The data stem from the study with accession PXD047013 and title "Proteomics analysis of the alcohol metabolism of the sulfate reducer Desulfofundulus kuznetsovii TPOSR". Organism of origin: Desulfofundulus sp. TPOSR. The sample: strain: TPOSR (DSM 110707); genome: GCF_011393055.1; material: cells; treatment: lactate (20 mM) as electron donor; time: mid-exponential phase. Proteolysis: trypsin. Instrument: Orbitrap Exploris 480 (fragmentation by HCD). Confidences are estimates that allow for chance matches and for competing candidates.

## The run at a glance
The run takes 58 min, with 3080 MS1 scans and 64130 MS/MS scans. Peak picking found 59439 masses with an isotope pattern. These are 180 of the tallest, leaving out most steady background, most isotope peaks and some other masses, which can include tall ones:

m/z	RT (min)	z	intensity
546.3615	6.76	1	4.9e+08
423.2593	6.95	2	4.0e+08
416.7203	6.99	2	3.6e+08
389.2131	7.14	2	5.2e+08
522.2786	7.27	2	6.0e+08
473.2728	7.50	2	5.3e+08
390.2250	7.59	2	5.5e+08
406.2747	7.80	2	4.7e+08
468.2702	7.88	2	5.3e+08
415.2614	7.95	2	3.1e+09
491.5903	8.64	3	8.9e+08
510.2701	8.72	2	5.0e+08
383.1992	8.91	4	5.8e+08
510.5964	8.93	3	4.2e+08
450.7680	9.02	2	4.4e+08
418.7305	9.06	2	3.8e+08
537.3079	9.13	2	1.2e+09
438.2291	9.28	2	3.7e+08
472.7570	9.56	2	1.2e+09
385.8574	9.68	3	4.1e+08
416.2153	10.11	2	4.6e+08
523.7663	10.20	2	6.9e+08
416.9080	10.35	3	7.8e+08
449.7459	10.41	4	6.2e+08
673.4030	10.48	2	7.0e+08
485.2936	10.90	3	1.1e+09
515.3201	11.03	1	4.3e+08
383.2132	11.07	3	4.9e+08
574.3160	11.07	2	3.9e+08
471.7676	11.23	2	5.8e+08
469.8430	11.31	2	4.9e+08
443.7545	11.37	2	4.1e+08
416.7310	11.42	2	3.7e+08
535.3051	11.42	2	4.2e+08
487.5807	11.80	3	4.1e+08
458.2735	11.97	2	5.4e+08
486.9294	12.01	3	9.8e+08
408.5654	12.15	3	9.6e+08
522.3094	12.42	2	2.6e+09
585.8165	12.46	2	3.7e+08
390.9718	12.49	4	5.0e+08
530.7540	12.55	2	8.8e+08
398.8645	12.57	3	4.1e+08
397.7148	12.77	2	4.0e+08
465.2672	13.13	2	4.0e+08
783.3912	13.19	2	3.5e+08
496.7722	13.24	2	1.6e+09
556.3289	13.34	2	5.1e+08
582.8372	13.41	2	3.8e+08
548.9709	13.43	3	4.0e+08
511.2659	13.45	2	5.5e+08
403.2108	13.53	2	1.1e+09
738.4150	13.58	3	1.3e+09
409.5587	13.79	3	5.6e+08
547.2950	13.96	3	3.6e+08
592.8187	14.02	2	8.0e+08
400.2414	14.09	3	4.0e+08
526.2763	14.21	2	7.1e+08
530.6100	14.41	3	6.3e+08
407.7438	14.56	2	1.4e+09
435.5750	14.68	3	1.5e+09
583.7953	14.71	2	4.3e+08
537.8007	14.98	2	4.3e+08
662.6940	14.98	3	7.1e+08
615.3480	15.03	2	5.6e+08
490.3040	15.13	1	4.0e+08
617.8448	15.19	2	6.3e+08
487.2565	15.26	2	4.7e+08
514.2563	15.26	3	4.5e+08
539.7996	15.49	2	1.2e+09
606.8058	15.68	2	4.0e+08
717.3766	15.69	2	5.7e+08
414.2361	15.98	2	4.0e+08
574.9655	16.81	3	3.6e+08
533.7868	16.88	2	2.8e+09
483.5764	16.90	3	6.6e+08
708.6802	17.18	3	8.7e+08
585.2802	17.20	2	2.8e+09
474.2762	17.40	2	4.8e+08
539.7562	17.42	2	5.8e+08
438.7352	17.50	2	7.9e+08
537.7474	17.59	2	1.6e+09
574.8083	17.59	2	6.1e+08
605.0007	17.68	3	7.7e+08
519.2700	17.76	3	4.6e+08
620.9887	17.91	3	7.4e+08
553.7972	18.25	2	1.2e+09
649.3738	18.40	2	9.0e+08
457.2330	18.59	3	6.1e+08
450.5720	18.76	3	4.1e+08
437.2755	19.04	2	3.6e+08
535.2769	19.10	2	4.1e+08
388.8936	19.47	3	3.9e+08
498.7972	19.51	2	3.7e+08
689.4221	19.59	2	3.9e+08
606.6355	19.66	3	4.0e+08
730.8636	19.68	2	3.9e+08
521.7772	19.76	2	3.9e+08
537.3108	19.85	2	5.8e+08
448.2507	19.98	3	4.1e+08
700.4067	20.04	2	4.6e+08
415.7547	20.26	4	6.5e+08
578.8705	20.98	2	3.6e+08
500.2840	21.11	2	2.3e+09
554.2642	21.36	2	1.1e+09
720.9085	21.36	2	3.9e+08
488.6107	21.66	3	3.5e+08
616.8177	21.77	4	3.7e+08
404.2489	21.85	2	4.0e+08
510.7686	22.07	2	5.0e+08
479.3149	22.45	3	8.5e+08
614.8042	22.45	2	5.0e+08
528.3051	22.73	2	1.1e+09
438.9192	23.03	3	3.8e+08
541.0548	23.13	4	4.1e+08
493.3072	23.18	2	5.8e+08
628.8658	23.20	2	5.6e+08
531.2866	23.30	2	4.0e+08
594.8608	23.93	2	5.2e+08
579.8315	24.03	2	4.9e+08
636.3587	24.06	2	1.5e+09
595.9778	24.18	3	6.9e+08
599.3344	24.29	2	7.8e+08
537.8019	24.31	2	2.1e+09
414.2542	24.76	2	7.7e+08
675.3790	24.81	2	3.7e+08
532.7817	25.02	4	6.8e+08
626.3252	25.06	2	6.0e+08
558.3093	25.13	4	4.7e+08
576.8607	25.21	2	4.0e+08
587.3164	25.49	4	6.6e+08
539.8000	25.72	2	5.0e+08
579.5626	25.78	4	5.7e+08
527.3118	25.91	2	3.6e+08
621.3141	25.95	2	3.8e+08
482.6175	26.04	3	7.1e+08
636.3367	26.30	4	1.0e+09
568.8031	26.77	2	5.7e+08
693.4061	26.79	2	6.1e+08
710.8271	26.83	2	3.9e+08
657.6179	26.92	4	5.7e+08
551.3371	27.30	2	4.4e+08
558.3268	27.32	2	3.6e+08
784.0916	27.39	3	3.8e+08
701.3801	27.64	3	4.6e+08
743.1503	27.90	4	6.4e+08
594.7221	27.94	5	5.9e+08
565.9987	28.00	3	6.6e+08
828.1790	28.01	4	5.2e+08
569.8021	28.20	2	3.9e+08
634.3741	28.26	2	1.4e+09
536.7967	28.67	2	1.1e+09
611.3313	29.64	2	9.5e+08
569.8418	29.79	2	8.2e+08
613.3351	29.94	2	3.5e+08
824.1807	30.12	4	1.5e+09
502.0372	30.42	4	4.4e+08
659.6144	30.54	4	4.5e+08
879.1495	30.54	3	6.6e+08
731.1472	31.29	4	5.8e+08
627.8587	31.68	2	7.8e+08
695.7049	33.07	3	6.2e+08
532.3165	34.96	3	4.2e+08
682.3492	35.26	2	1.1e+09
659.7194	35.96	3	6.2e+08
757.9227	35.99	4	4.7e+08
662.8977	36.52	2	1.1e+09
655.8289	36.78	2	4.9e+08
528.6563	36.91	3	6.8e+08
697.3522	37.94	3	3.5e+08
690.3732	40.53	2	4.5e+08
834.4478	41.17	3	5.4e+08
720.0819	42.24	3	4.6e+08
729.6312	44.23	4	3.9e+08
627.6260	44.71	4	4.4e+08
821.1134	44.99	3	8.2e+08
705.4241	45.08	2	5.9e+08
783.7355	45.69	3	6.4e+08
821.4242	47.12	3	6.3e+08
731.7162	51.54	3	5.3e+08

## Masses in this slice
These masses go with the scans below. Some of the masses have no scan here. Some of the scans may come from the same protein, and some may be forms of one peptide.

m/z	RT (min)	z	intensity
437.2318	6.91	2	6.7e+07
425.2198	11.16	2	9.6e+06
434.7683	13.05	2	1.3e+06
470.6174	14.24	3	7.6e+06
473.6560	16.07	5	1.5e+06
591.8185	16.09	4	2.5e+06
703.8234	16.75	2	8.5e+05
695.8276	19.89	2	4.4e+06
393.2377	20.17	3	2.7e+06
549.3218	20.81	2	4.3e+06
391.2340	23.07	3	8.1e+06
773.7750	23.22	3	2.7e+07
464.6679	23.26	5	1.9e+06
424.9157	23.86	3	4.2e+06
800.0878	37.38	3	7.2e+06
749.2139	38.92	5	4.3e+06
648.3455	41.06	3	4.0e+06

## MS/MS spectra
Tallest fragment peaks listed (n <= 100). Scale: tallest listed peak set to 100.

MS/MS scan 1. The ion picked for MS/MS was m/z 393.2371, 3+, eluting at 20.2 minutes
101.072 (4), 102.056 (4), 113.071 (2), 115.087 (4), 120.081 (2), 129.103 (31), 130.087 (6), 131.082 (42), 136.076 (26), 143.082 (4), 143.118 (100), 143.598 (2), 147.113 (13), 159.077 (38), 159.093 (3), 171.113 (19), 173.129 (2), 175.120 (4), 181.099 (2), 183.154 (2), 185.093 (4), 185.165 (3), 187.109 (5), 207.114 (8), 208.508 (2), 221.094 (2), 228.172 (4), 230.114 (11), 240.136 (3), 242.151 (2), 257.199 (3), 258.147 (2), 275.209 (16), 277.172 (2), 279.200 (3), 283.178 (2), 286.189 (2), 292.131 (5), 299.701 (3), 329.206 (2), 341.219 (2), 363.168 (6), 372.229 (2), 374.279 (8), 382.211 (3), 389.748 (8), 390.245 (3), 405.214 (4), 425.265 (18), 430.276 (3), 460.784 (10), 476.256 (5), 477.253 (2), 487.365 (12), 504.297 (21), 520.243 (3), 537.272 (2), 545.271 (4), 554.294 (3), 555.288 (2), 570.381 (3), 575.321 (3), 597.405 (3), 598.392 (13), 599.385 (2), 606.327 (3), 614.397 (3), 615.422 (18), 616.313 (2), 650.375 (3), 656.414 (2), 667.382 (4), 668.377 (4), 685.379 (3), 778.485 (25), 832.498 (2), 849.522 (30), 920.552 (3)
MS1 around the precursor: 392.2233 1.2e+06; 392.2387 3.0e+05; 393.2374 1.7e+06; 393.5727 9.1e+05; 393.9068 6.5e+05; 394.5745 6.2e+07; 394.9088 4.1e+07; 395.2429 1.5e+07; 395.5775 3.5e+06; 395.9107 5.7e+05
Rank 1: GLSAAYQLVKK, 99%
Protein: NADPH-dependent glutamate synthase beta chain (SAMN02745219_00786, A0A1M6CWT1, Desulfofundulus thermosubterraneus)
Identified fragments:
immonium Q: 101.072
internal AA-CO: 115.087
y1-H2O: 129.103
y1-NH3: 130.087
internal SA-CO: 131.082
immonium Y: 136.076
internal AA: 143.082
a2: 143.118
y1: 147.113
internal SA: 159.077
b2: 171.113
internal VK: 228.172
internal SAA: 230.114
b3-H2O: 240.136
internal QL: 242.151
y2-H2O: 257.199
b3: 258.147
y2: 275.209
internal YQ: 292.131
y5-NH3^2: 299.701
internal QLV: 341.219
internal AYQ: 363.168
y3: 374.279
b5-H2O: 382.211
y6^2: 389.748
internal YQL: 405.214
y7^2: 425.265
y8^2: 460.784
internal AYQL: 476.256
y4: 487.365
y9^2: 504.297
b6-H2O: 545.271
y5-NH3: 598.392
y5: 615.422
y6: 778.485
y7-NH3: 832.498
y7: 849.522
y8: 920.552

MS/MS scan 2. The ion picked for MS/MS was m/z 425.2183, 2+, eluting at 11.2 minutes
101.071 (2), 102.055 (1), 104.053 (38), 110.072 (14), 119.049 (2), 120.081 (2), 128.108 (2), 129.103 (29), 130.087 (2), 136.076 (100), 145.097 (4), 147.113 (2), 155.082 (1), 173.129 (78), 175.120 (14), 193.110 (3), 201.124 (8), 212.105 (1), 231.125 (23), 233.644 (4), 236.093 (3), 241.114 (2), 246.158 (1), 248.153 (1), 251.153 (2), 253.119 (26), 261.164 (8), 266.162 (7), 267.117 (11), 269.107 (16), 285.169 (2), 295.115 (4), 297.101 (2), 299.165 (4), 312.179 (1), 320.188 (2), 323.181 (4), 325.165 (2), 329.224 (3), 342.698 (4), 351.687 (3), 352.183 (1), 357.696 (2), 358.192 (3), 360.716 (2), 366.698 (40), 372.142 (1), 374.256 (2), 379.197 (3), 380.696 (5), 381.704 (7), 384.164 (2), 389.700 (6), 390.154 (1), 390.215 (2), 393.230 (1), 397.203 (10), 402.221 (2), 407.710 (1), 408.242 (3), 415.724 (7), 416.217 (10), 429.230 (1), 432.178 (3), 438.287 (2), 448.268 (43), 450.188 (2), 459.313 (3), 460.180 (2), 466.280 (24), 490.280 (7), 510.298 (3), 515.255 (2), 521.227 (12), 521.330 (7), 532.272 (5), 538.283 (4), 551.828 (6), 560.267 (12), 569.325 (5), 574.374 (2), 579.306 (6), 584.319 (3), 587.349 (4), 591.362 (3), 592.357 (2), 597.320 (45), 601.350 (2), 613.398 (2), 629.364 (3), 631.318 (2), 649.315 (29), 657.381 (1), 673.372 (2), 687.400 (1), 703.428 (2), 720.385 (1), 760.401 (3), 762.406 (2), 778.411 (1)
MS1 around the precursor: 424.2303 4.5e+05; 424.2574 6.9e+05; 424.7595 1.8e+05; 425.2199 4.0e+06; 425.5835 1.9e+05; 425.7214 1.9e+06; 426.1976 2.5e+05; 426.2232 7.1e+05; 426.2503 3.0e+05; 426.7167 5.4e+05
Rank 1: SLKHMYA, 98%
Protein: Large ribosomal subunit protein uL18 (rplR, A0A1M6G9C2, Desulfofundulus thermosubterraneus)
Identified fragments:
immonium M: 104.053
immonium H: 110.072
immonium Y: 136.076
a2: 173.129
b2: 201.124
b4^2: 233.644
internal HM-CO: 241.114
y2: 253.119
internal KH: 266.162
internal MY-CO: 267.117
internal HM: 269.107
internal MY: 295.115
b5^2: 299.165
y5^2: 325.165
b3: 329.224
b6^2: 380.696
y6^2: 381.704
y3: 384.164
internal KHM: 397.203
precursor-H2O^2: 416.217
a4: 438.287
b4-H2O: 448.268
b4: 466.280
y4: 521.227
internal KHMY: 560.267
a5: 569.325
b5-H2O: 579.306
b5: 597.320
y5: 649.315
y6: 762.406

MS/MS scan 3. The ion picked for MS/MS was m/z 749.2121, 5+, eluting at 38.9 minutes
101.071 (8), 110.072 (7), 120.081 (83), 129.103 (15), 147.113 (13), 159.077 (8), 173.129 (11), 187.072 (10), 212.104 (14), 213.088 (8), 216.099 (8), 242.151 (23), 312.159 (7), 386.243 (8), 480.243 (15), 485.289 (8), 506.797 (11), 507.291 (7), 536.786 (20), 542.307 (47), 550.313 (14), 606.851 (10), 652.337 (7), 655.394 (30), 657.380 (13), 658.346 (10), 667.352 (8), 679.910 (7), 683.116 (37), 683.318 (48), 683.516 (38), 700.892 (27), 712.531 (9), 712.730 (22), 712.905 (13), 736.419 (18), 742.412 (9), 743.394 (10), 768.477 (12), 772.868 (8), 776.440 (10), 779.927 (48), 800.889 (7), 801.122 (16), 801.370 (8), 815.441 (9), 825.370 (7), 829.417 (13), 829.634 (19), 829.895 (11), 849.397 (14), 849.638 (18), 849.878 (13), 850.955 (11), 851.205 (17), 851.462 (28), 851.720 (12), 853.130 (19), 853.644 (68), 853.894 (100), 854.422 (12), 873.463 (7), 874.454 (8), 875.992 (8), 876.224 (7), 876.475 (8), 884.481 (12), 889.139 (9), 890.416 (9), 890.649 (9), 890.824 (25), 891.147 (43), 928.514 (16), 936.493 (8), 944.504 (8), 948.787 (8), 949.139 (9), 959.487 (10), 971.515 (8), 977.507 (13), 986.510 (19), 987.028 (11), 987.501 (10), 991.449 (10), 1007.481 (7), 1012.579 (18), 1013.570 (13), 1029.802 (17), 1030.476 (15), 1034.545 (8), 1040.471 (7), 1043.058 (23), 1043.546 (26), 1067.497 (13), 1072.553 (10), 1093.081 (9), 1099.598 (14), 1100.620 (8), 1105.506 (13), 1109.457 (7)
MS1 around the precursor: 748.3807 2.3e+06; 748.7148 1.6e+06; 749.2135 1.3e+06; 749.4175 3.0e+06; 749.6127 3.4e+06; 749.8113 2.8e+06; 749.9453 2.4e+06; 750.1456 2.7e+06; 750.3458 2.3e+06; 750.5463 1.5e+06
Rank 1: SLKHMYAQIIDDERGITLVSASTLSPELREQLK, 90%
Protein: Large ribosomal subunit protein uL18 (rplR, A0A1M6G9C2, Desulfofundulus thermosubterraneus)
Identified fragments:
immonium Q: 101.071
immonium H: 110.072
y1-H2O: 129.103
y1: 147.113
a2: 173.129
b8^2: 480.243
y8^2: 506.797
b9^2: 536.786
y9^2: 550.313
y10^2: 606.851
y5-H2O: 655.394
y11^2: 657.380
y12^2: 700.892
y13^2: 736.419
y6-H2O: 768.477
b13^2: 772.868
y21^3: 776.440
y14^2: 779.927
y23^3: 853.130
y24^3: 890.824
y25^3: 928.514
b8: 959.487
b17-H2O^2: 977.507
b17^2: 986.510
y8: 1012.579
b18-NH3^2: 1034.545
b18^2: 1043.058
b9: 1072.553
y9: 1099.598

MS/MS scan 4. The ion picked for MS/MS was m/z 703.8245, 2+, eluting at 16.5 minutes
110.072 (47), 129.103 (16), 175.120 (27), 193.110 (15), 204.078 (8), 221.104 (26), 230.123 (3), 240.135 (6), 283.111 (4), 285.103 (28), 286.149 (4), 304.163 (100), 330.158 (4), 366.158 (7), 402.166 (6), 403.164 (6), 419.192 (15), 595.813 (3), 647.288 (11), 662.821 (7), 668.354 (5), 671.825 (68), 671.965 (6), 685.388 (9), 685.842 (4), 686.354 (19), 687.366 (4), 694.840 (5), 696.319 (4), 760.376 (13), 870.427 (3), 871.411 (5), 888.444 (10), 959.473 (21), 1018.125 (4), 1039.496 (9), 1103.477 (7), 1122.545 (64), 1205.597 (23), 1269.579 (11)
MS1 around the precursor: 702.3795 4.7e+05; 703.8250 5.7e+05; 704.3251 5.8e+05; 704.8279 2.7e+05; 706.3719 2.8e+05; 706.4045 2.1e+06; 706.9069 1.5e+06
Rank 1: HM[Oxidation]YAQIIDDER, 99%
Protein: Large ribosomal subunit protein uL18 (rplR, A0A1M6G9C2, Desulfofundulus thermosubterraneus)
Identified fragments:
immonium H: 110.072
y1: 175.120
b2-CH4SO: 221.104
b2: 285.103
y2-H2O: 286.149
y2: 304.163
y3-NH3: 402.166
y3: 419.192
y5: 647.288
precursor-CH4SO^2: 671.825
y6: 760.376
y7-H2O: 870.427
y7-NH3: 871.411
y7: 888.444
y8: 959.473
b9: 1103.477
y9: 1122.545
y10: 1269.579

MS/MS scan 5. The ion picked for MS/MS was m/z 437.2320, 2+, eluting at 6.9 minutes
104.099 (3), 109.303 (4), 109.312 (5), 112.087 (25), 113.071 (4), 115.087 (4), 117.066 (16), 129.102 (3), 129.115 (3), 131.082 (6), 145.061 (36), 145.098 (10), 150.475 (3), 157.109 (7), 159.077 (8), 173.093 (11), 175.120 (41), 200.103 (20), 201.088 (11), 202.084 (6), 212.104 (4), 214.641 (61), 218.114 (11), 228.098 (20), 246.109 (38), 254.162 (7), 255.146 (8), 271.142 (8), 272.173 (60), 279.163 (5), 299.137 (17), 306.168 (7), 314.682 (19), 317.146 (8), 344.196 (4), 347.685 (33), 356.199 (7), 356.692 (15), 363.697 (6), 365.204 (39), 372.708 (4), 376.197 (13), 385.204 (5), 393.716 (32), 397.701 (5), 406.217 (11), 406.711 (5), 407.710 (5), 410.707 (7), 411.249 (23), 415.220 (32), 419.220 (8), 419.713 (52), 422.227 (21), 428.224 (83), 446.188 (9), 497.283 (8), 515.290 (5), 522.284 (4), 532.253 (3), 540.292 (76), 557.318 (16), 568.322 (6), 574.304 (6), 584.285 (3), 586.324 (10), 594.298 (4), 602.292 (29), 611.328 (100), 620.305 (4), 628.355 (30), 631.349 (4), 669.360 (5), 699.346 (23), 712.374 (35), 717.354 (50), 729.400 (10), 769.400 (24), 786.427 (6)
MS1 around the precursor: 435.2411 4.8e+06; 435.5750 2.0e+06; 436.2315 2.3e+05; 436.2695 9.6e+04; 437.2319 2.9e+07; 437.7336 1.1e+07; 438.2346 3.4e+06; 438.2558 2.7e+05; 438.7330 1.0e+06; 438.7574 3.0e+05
Rank 1: SGTAERPR, 99%
Protein: Large ribosomal subunit protein uL18 (rplR, A0A1M6G9C2, Desulfofundulus thermosubterraneus)
Identified fragments:
immonium R-NH3: 112.087
a2: 117.066
immonium R: 129.115
internal GT-CO: 131.082
b2: 145.061
internal TA-CO: 145.098
y1-H2O: 157.109
internal GT: 159.077
internal TA: 173.093
y1: 175.120
internal AE: 201.088
a3: 218.114
b3-H2O: 228.098
b3: 246.109
y2-H2O: 254.162
y2-NH3: 255.146
y2: 272.173
y4^2: 279.163
b4-H2O: 299.137
y5-NH3^2: 306.168
y5^2: 314.682
b4: 317.146
y6-H2O^2: 356.199
y6-NH3^2: 356.692
y6^2: 365.204
y7-NH3^2: 385.204
y7^2: 393.716
y3-NH3: 411.249
precursor-H2O^2: 428.224
b5: 446.188
y4-NH3: 540.292
y4: 557.318
b6-H2O: 584.285
b6: 602.292
y5-NH3: 611.328
y5: 628.355
b7: 699.346
y6-NH3: 712.374
y6: 729.400
y7-NH3: 769.400
y7: 786.427

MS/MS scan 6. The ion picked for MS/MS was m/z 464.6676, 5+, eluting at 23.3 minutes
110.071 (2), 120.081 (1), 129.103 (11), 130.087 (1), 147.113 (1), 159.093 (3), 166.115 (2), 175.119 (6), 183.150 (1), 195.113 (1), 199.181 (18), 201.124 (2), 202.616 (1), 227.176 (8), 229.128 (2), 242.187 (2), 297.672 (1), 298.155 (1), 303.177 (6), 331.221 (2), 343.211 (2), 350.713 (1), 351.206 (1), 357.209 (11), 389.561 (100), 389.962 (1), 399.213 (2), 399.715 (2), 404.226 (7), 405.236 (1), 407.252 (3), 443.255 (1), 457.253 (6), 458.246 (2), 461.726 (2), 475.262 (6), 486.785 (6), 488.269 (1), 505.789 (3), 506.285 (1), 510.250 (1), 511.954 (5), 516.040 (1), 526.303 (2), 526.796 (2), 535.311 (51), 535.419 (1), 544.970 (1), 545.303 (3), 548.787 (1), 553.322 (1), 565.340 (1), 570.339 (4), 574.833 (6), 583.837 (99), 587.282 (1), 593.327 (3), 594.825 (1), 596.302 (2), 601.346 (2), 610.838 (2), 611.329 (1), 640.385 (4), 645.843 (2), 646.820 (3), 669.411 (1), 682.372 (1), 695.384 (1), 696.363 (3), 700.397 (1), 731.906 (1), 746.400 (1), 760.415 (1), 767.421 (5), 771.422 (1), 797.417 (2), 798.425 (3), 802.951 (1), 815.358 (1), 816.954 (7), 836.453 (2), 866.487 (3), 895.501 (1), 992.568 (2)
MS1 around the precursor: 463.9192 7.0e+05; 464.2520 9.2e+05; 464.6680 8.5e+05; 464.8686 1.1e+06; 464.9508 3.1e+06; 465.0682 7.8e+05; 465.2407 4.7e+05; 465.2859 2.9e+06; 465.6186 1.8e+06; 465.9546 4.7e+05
Rank 1: IKTPEKELEISHGAVVLATGAR, 90%
Protein: NADPH-dependent glutamate synthase beta chain (SAMN02745219_00786, A0A1M6CWT1, Desulfofundulus thermosubterraneus)
Identified fragments:
immonium H: 110.071
y1: 175.119
y4^2: 202.616
y2-NH3: 229.128
b2: 242.187
y3: 303.177
y11^3: 351.206
y4: 404.226
y5-H2O: 457.253
y5: 475.262
b13^3: 488.269
b14^3: 511.954
y11^2: 526.303
b15^3: 544.970
y6-H2O: 570.339
y7-H2O: 669.411
y14-NH3^2: 682.372
b13^2: 731.906
b14^2: 767.421
y16-H2O^2: 802.951
b15^2: 816.954
b16^2: 866.487
Probable second peptide in the scan: RIHWPLEDPAR (3+, m/z 463.92): y3 343.211, b3 407.252, y5 587.282, b4 593.327, y7 797.417

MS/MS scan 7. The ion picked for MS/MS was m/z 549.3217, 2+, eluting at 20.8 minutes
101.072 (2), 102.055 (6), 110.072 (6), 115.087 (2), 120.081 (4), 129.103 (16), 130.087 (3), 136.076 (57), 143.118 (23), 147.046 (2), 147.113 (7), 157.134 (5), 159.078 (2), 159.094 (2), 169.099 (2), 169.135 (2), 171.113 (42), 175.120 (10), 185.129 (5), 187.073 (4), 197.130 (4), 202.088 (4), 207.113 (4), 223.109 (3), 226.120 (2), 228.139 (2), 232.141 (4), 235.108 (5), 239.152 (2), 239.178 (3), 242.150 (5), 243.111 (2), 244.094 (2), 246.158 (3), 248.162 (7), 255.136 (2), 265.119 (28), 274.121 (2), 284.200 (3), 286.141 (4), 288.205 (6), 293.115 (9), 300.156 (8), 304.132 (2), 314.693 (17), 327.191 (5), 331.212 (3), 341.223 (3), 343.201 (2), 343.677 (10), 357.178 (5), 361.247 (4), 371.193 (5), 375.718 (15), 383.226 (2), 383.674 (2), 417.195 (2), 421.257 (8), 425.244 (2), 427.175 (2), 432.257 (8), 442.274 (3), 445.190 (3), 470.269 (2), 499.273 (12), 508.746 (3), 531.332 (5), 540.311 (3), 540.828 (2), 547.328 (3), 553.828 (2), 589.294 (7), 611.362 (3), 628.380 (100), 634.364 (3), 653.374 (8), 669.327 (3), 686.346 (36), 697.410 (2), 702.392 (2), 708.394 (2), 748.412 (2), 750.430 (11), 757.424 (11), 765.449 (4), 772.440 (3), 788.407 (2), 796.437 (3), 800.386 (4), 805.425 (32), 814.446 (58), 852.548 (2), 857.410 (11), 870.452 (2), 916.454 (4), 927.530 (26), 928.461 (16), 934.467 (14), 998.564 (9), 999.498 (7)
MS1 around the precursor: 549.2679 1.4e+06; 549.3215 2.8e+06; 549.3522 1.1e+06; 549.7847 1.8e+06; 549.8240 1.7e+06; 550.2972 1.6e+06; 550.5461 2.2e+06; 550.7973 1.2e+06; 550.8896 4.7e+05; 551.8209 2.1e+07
Rank 1: VALGEPVTVGR, 99%
Protein: NADPH-dependent glutamate synthase beta chain (SAMN02745219_00786, A0A1M6CWT1, Desulfofundulus thermosubterraneus)
Identified fragments:
immonium E: 102.055
a2: 143.118
b2: 171.113
y1: 175.120
y2: 232.141
internal ALG: 242.150
b3: 284.200
internal LGE: 300.156
y6^2: 314.693
y3: 331.212
b4: 341.223
internal ALGE: 371.193
y4: 432.257
b5: 470.269
y5: 531.332
precursor-H2O^2: 540.311
y6-NH3: 611.362
y6: 628.380
y7: 757.424
y8-H2O: 796.437
y8: 814.446
y9: 927.530
y10: 998.564

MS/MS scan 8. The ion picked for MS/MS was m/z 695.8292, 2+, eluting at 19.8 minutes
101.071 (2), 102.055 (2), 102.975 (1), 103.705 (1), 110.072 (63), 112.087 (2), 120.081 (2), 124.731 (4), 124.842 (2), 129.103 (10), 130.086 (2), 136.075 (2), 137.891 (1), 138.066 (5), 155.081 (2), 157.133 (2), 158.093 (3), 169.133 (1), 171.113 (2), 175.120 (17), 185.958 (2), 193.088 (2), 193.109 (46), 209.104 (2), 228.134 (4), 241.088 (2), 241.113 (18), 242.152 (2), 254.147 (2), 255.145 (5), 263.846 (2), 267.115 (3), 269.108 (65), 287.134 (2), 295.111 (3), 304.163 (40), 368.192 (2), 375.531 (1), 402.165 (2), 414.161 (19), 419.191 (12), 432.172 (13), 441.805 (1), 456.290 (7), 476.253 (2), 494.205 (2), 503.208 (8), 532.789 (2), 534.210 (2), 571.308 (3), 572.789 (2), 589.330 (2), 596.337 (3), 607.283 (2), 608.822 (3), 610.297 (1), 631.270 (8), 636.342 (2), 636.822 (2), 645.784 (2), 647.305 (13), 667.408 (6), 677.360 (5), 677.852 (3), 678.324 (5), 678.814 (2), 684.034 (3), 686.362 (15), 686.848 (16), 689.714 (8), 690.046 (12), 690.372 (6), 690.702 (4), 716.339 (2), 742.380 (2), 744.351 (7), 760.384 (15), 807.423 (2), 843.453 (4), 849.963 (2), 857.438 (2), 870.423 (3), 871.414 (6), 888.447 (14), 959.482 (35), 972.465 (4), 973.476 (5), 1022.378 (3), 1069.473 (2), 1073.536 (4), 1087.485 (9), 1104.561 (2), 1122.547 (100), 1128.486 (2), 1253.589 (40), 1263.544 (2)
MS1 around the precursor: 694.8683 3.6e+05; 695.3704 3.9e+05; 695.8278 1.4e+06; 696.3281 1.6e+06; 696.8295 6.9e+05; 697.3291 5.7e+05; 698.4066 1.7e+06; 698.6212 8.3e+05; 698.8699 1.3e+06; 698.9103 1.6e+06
Against scan 4, the neutral mass is about 15.99 Da lighter. Recurring here: that scan's y1, y2, y3, y6, y7, y8 and y9. Shifted by that mass: scan 4's b2 to 269.108, b9 to 1087.485, y10 to 1253.589.
Rank 1: HMYAQIIDDER, 99%
Protein: Large ribosomal subunit protein uL18 (rplR, A0A1M6G9C2, Desulfofundulus thermosubterraneus)
Identified fragments:
immonium Q: 101.071
immonium E: 102.055
immonium H: 110.072
immonium R-NH3: 112.087
immonium Y: 136.075
y1-NH3: 158.093
y1: 175.120
a2: 241.113
internal QI: 242.152
internal MY-CO: 267.115
b2: 269.108
y2-NH3: 287.134
internal MY: 295.111
y2: 304.163
y3-NH3: 402.165
b3-H2O: 414.161
y3: 419.191
b3: 432.172
internal YAQI: 476.253
b4: 503.208
b5: 631.270
y5: 647.305
y6-H2O: 742.380
b6: 744.351
y6: 760.384
b7: 857.438
y7-NH3: 871.414
y7: 888.447
y8: 959.482
b8: 972.465
b8 M+1: 973.476
b9-H2O: 1069.473
b9: 1087.485
y9: 1122.547
y10: 1253.589

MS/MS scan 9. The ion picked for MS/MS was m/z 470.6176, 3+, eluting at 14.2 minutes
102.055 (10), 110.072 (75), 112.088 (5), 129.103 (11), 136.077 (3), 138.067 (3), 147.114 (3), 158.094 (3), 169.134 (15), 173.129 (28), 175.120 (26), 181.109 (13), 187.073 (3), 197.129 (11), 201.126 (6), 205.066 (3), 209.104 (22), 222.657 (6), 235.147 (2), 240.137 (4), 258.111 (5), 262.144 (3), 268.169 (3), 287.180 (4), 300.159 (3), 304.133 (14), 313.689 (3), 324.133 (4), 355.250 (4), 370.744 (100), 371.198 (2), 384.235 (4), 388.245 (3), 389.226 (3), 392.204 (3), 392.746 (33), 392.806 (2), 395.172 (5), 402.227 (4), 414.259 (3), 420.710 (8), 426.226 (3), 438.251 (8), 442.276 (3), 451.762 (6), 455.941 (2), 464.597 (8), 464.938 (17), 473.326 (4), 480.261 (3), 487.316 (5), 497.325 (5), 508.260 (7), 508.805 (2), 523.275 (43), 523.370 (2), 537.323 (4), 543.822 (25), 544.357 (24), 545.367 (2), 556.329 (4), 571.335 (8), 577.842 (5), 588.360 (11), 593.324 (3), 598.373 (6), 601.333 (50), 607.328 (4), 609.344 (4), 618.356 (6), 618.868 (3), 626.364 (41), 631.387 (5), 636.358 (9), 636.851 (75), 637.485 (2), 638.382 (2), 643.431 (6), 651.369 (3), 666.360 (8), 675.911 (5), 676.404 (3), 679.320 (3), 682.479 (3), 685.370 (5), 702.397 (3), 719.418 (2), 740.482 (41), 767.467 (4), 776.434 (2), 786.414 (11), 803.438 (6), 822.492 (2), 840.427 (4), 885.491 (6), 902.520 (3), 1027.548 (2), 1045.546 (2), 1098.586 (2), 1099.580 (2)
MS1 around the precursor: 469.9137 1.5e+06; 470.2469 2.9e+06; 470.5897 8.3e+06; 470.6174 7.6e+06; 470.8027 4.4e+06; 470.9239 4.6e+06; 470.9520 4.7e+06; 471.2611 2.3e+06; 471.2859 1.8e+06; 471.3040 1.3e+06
Rank 1: RVALGEPVTVGRR, 99%
Protein: NADPH-dependent glutamate synthase beta chain (SAMN02745219_00786, A0A1M6CWT1, Desulfofundulus thermosubterraneus)
Identified fragments:
immonium E: 102.055
immonium R-NH3: 112.088
y1-NH3: 158.094
y1: 175.120
b6^2: 313.689
y7-NH3^2: 384.235
y3: 388.245
y7^2: 392.746
precursor-NH3^3: 464.938
y4: 487.316
b5: 497.325
y5-NH3: 571.335
y11^2: 577.842
y5: 588.360
a6: 598.373
b6-NH3: 609.344
b12^2: 618.356
y12-NH3^2: 618.868
b6: 626.364
y7-NH3: 767.467
b8: 822.492
Probable second peptide in the scan: HADAIVTEEIRR (3+, m/z 470.59): b2 209.104, b3 324.133, b4 395.172, b6 607.328, y5 702.397, y6 803.438

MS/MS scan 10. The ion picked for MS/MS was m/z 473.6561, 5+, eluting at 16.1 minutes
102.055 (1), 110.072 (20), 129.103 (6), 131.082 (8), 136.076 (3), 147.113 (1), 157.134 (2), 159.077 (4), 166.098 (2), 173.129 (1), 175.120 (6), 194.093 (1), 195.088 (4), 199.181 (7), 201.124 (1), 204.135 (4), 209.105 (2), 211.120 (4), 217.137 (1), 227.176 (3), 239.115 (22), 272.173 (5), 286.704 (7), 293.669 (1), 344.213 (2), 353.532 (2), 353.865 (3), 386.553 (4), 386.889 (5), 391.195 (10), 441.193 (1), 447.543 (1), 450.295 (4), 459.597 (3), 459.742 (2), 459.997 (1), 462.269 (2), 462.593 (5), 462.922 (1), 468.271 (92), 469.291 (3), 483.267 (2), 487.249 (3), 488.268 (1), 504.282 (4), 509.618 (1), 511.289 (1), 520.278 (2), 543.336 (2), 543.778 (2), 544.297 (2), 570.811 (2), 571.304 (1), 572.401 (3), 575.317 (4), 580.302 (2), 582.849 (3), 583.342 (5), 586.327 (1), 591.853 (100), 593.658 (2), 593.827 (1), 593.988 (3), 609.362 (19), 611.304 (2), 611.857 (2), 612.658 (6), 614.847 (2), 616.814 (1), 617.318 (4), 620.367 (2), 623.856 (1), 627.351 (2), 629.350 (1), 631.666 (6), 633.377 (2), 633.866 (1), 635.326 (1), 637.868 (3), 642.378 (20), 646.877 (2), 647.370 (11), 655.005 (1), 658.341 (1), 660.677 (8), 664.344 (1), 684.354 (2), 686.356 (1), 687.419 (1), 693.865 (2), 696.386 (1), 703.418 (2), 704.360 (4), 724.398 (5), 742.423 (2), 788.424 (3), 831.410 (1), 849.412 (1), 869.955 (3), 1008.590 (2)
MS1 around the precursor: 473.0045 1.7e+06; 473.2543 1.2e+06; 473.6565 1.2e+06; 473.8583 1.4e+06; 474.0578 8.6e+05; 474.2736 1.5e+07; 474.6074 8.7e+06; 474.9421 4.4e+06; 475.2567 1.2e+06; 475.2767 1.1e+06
Rank 1: ILSASGPYQGHLVRPSDGKEPR, 99%
Protein: NADPH-dependent glutamate synthase beta chain (SAMN02745219_00786, A0A1M6CWT1, Desulfofundulus thermosubterraneus)
Identified fragments:
immonium E: 102.055
immonium H: 110.072
immonium Y: 136.076
y1: 175.120
a2: 199.181
b2: 227.176
y2: 272.173
y5^2: 293.669
y13^3: 483.267
b6-H2O: 511.289
y10^2: 570.811
y15^3: 580.302
y5: 586.327
b18^3: 612.658
y11^2: 627.351
y17^3: 631.666
y18^3: 660.677
y19^3: 684.354
y13^2: 724.398
y14^2: 788.424
y15^2: 869.955
Probable second peptide in the scan: HALEEHKQIVEAISER (4+, m/z 473.00): b2 209.105, y3 391.195, y4 504.282, y5 575.317, y6 704.360

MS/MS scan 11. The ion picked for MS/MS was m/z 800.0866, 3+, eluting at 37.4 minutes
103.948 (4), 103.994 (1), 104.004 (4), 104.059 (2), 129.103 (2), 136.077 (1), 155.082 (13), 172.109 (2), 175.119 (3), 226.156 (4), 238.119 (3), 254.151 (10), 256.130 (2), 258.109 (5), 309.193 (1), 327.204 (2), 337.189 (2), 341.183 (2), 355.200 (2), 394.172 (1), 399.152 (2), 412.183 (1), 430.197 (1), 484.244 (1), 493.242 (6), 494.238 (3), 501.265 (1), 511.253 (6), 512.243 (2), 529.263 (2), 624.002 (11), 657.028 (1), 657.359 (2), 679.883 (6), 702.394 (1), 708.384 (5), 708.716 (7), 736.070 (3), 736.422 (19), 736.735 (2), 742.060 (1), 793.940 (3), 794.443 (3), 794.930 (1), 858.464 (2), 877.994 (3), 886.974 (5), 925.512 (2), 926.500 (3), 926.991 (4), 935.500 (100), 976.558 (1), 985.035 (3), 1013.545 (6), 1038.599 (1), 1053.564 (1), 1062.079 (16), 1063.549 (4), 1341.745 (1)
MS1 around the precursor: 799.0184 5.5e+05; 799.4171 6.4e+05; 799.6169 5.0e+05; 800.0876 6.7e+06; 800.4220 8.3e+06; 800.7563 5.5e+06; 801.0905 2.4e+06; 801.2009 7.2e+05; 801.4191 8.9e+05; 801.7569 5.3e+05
Rank 1: SSTPGVPGEDLPGVEQGISFLRR, 99%
Protein: NADPH-dependent glutamate synthase beta chain (SAMN02745219_00786, A0A1M6CWT1, Desulfofundulus thermosubterraneus)
Identified fragments:
internal PG: 155.082
y1: 175.119
internal TPG-H2O: 238.119
internal PGV: 254.151
internal TPG: 256.130
b3-H2O: 258.109
internal TPGV: 355.200
internal PGED: 399.152
b5-H2O: 412.183
b5: 430.197
b6-H2O: 511.253
b6: 529.263
y12^2: 679.883
y20^3: 708.384
y20^3 M+1: 708.716
y13^2: 736.422
y14^2: 793.940
y14^2 M+1: 794.443
y15^2: 858.464
y16^2: 886.974
y17-H2O^2: 926.500
y17-NH3^2: 926.991
y17^2: 935.500
y18^2: 985.035
y19^2: 1013.545
y20-NH3^2: 1053.564
y20^2: 1062.079
y12-NH3: 1341.745

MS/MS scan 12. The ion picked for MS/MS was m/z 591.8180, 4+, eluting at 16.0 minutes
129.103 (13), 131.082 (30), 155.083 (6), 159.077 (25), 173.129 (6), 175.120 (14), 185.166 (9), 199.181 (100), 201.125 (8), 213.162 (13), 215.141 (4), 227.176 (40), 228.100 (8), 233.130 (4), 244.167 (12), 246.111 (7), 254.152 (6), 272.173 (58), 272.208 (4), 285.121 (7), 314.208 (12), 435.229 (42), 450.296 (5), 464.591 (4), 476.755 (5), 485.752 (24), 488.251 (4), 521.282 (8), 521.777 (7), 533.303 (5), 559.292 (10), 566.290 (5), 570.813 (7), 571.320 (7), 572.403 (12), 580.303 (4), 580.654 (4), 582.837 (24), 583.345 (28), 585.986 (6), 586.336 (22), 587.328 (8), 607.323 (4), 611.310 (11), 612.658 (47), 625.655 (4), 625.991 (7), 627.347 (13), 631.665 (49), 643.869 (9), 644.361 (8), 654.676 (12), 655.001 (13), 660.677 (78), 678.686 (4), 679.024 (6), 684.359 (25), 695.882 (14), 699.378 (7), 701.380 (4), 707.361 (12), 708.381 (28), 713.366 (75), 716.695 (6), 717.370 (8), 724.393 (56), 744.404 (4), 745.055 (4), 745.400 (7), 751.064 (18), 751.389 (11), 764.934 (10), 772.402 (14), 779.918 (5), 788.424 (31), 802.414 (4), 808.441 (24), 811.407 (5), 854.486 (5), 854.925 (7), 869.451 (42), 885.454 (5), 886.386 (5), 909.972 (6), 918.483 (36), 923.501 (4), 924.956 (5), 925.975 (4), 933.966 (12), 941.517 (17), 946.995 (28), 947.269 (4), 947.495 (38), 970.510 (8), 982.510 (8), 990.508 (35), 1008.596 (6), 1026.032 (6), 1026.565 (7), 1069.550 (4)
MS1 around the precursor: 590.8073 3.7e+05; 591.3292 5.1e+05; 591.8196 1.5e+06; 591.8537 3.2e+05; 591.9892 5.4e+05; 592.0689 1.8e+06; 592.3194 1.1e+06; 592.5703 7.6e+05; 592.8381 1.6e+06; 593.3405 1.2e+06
Same neutral mass as scan 10, in a different charge state and at about the same time. Shared peaks include scan 10's y10^2, y11^2, y13^2, y14^2, y15^3, y17^3, y18^3 and y19^3.
Rank 1: ILSASGPYQGHLVRPSDGKEPR, 99%
Protein: NADPH-dependent glutamate synthase beta chain (SAMN02745219_00786, A0A1M6CWT1, Desulfofundulus thermosubterraneus)
Identified fragments:
internal SA-CO: 131.082
internal GP: 155.083
internal SA: 159.077
internal LS-CO: 173.129
y1: 175.120
internal LV-CO: 185.166
a2: 199.181
internal LS: 201.125
internal LV: 213.162
b2: 227.176
internal SAS-H2O: 228.100
internal SAS: 246.111
y2: 272.173
b3: 314.208
y9^2: 521.282
y10^2: 570.813
y10^2 M+1: 571.320
y15^3: 580.303
y5: 586.336
b18^3: 612.658
y11^2: 627.347
y17^3: 631.665
y18^3: 660.677
y19^3: 684.359
y12^2: 695.882
y20^3: 713.366
y13^2: 724.393
y21^3: 751.064
b15-H2O^2: 779.918
y14^2: 788.424
y8: 885.454
b18-NH3^2: 909.972
b18^2: 918.483
y17^2: 946.995
y17^2 M+1: 947.495
b19^2: 982.510
y18^2: 990.508
y19^2: 1026.032
y20^2: 1069.550

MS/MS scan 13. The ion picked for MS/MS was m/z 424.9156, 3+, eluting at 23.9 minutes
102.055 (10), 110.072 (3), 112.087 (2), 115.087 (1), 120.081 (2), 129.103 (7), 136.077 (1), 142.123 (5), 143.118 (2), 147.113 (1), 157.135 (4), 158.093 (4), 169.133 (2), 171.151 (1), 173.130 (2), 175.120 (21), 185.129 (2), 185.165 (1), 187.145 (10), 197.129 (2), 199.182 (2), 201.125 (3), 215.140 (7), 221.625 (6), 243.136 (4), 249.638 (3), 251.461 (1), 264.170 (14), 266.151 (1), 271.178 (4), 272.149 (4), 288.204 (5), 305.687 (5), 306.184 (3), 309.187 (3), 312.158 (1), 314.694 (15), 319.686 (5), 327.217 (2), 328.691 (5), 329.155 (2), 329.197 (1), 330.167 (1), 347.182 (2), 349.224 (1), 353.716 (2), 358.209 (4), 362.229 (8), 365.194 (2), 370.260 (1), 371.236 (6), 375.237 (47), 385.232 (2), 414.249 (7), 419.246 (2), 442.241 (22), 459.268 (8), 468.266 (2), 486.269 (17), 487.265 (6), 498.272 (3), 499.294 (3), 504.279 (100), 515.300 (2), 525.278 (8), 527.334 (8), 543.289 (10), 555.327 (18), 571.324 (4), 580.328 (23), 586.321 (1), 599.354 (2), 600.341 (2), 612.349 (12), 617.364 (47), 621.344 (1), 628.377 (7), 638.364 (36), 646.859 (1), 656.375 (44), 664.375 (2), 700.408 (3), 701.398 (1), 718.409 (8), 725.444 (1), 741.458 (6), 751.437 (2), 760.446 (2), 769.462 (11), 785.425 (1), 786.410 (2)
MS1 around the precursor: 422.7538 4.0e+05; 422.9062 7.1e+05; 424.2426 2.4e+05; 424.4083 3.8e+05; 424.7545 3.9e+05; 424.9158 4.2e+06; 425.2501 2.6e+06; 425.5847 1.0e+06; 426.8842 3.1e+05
Rank 1: LGRDITLESLR, 99%
Protein: NADPH-dependent glutamate synthase beta chain (SAMN02745219_00786, A0A1M6CWT1, Desulfofundulus thermosubterraneus)
Identified fragments:
immonium E: 102.055
immonium R-NH3: 112.087
a2: 143.118
y1-NH3: 158.093
internal SL-CO: 173.130
y1: 175.120
internal IT-CO: 187.145
internal IT-H2O: 197.129
internal SL: 201.125
internal IT: 215.140
b4^2: 221.625
internal LE: 243.136
y2-NH3: 271.178
y2: 288.204
y5^2: 309.187
internal DIT-H2O: 312.158
b6-H2O^2: 319.686
b3: 327.217
b6^2: 328.691
internal DIT: 330.167
y3-NH3: 358.209
y3: 375.237
b7^2: 385.232
a4: 414.249
b4: 442.241
y4-H2O: 486.269
y4: 504.279
a5: 527.334
b5: 555.327
y10-H2O^2: 571.324
y10^2: 580.328
y5-H2O: 599.354
y5-NH3: 600.341
y5: 617.364
a6: 628.377
b6-H2O: 638.364
b6: 656.375
y6-H2O: 700.408
y6: 718.409
b7: 769.462

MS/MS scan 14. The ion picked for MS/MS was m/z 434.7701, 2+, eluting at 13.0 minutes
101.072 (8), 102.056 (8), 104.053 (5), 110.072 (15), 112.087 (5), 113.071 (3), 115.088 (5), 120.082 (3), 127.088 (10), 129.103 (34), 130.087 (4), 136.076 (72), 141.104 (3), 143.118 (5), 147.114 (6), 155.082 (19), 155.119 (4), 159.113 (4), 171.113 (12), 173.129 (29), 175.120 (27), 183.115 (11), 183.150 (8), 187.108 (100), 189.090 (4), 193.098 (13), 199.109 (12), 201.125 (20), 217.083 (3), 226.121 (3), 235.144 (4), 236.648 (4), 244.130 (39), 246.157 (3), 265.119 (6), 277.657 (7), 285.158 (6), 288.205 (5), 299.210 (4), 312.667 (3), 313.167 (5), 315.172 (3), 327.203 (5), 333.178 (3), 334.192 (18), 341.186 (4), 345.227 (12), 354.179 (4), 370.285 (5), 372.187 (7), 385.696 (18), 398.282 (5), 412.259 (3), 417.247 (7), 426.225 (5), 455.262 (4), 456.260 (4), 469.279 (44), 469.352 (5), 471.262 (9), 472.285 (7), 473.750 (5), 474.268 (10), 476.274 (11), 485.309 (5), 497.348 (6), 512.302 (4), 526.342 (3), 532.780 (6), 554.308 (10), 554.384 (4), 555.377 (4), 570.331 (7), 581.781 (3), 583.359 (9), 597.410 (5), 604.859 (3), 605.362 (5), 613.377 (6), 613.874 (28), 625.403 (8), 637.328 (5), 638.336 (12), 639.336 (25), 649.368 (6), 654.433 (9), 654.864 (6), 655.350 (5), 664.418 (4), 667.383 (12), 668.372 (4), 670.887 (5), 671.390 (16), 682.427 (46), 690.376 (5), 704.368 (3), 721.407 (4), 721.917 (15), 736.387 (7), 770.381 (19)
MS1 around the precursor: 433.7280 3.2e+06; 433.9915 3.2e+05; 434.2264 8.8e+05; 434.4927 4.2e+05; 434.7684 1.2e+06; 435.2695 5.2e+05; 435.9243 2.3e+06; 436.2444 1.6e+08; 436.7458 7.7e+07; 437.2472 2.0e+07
Rank 1: KVAVVGAGPA, 99%
Protein: a variant or close relative of NADPH-dependent glutamate synthase beta chain (SAMN02745219_00786, A0A1M6CWT1, Desulfofundulus thermosubterraneus)
Identified fragments:
y2: 187.108
y3-H2O: 226.121
y3: 244.130
internal VGAG: 285.158
b3: 299.210
y4: 315.172
internal AVVG: 327.203
a4: 370.285
y5: 372.187
b4: 398.282
a5: 469.352
y6: 471.262
b5: 497.348
y7: 570.331
a7: 597.410
b7: 625.403
a8: 654.433
b8-H2O: 664.418
b8: 682.427

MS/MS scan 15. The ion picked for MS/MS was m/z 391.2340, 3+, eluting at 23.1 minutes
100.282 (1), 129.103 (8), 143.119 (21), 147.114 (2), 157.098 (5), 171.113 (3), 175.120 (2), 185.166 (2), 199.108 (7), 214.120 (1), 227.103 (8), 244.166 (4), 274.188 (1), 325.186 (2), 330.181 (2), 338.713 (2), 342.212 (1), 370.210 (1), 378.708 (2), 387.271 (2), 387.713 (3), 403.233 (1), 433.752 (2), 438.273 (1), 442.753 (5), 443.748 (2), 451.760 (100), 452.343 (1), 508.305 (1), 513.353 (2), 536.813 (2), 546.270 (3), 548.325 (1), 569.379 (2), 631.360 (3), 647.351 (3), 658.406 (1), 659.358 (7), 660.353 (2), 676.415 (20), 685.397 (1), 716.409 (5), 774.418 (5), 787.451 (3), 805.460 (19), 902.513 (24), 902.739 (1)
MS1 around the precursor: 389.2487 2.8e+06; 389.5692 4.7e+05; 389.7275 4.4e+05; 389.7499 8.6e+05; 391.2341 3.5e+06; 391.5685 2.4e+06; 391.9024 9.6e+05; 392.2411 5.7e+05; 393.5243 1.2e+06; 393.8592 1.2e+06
Rank 1: VGIPEYRLPK, 99%
Protein: NADPH-dependent glutamate synthase beta chain (SAMN02745219_00786, A0A1M6CWT1, Desulfofundulus thermosubterraneus)
Identified fragments:
a2: 129.103
internal GI-CO: 143.119
y1: 147.114
b2: 157.098
internal GI: 171.113
internal PE-CO: 199.108
internal PE: 227.103
y2: 244.166
y5^2: 338.713
y6^2: 403.233
y7-H2O^2: 442.753
y7^2: 451.760
y8^2: 508.305
y4: 513.353
y9^2: 536.813
internal PEYR: 546.270
internal PEYRL: 659.358
y5: 676.415
y6-H2O: 787.451
y6: 805.460
y7: 902.513

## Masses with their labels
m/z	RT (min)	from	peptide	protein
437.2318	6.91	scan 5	SGTAERPR	rplR
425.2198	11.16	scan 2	SLKHMYA	rplR
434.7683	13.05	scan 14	KVAVVGAGPA	a variant or close relative of NADPH-dependent glutamate synthase beta chain (A0A1M6CWT1)
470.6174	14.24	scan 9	RVALGEPVTVGRR	NADPH-dependent glutamate synthase beta chain (A0A1M6CWT1)
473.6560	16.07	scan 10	ILSASGPYQGHLVRPSDGKEPR	NADPH-dependent glutamate synthase beta chain (A0A1M6CWT1)
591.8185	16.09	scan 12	ILSASGPYQGHLVRPSDGKEPR	NADPH-dependent glutamate synthase beta chain (A0A1M6CWT1)
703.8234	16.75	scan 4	HM[Oxidation]YAQIIDDER	rplR
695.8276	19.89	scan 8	HMYAQIIDDER	rplR
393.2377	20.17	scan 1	GLSAAYQLVKK	NADPH-dependent glutamate synthase beta chain (A0A1M6CWT1)
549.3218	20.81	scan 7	VALGEPVTVGR	NADPH-dependent glutamate synthase beta chain (A0A1M6CWT1)
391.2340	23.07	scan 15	VGIPEYRLPK	NADPH-dependent glutamate synthase beta chain (A0A1M6CWT1)
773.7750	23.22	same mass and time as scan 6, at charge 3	IKTPEKELEISHGAVVLATGAR	NADPH-dependent glutamate synthase beta chain (A0A1M6CWT1)
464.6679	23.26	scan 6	IKTPEKELEISHGAVVLATGAR	NADPH-dependent glutamate synthase beta chain (A0A1M6CWT1)
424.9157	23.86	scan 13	LGRDITLESLR	NADPH-dependent glutamate synthase beta chain (A0A1M6CWT1)
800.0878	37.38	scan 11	SSTPGVPGEDLPGVEQGISFLRR	NADPH-dependent glutamate synthase beta chain (A0A1M6CWT1)
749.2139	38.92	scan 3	SLKHMYAQIIDDERGITLVSASTLSPELREQLK	rplR
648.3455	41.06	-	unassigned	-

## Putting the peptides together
- Scans 1, 6, 7, 9, 10, 11, 12, 13, 14 and 15: 9 peptides of NADPH-dependent glutamate synthase beta chain (SAMN02745219_00786, A0A1M6CWT1, Desulfofundulus thermosubterraneus) or of its close relatives.
- Scans 2, 3, 4, 5 and 8: 4 peptides of Large ribosomal subunit protein uL18 (rplR, A0A1M6G9C2, Desulfofundulus thermosubterraneus). These scans cover residues 23-30 and 36-68 of its 122 residues.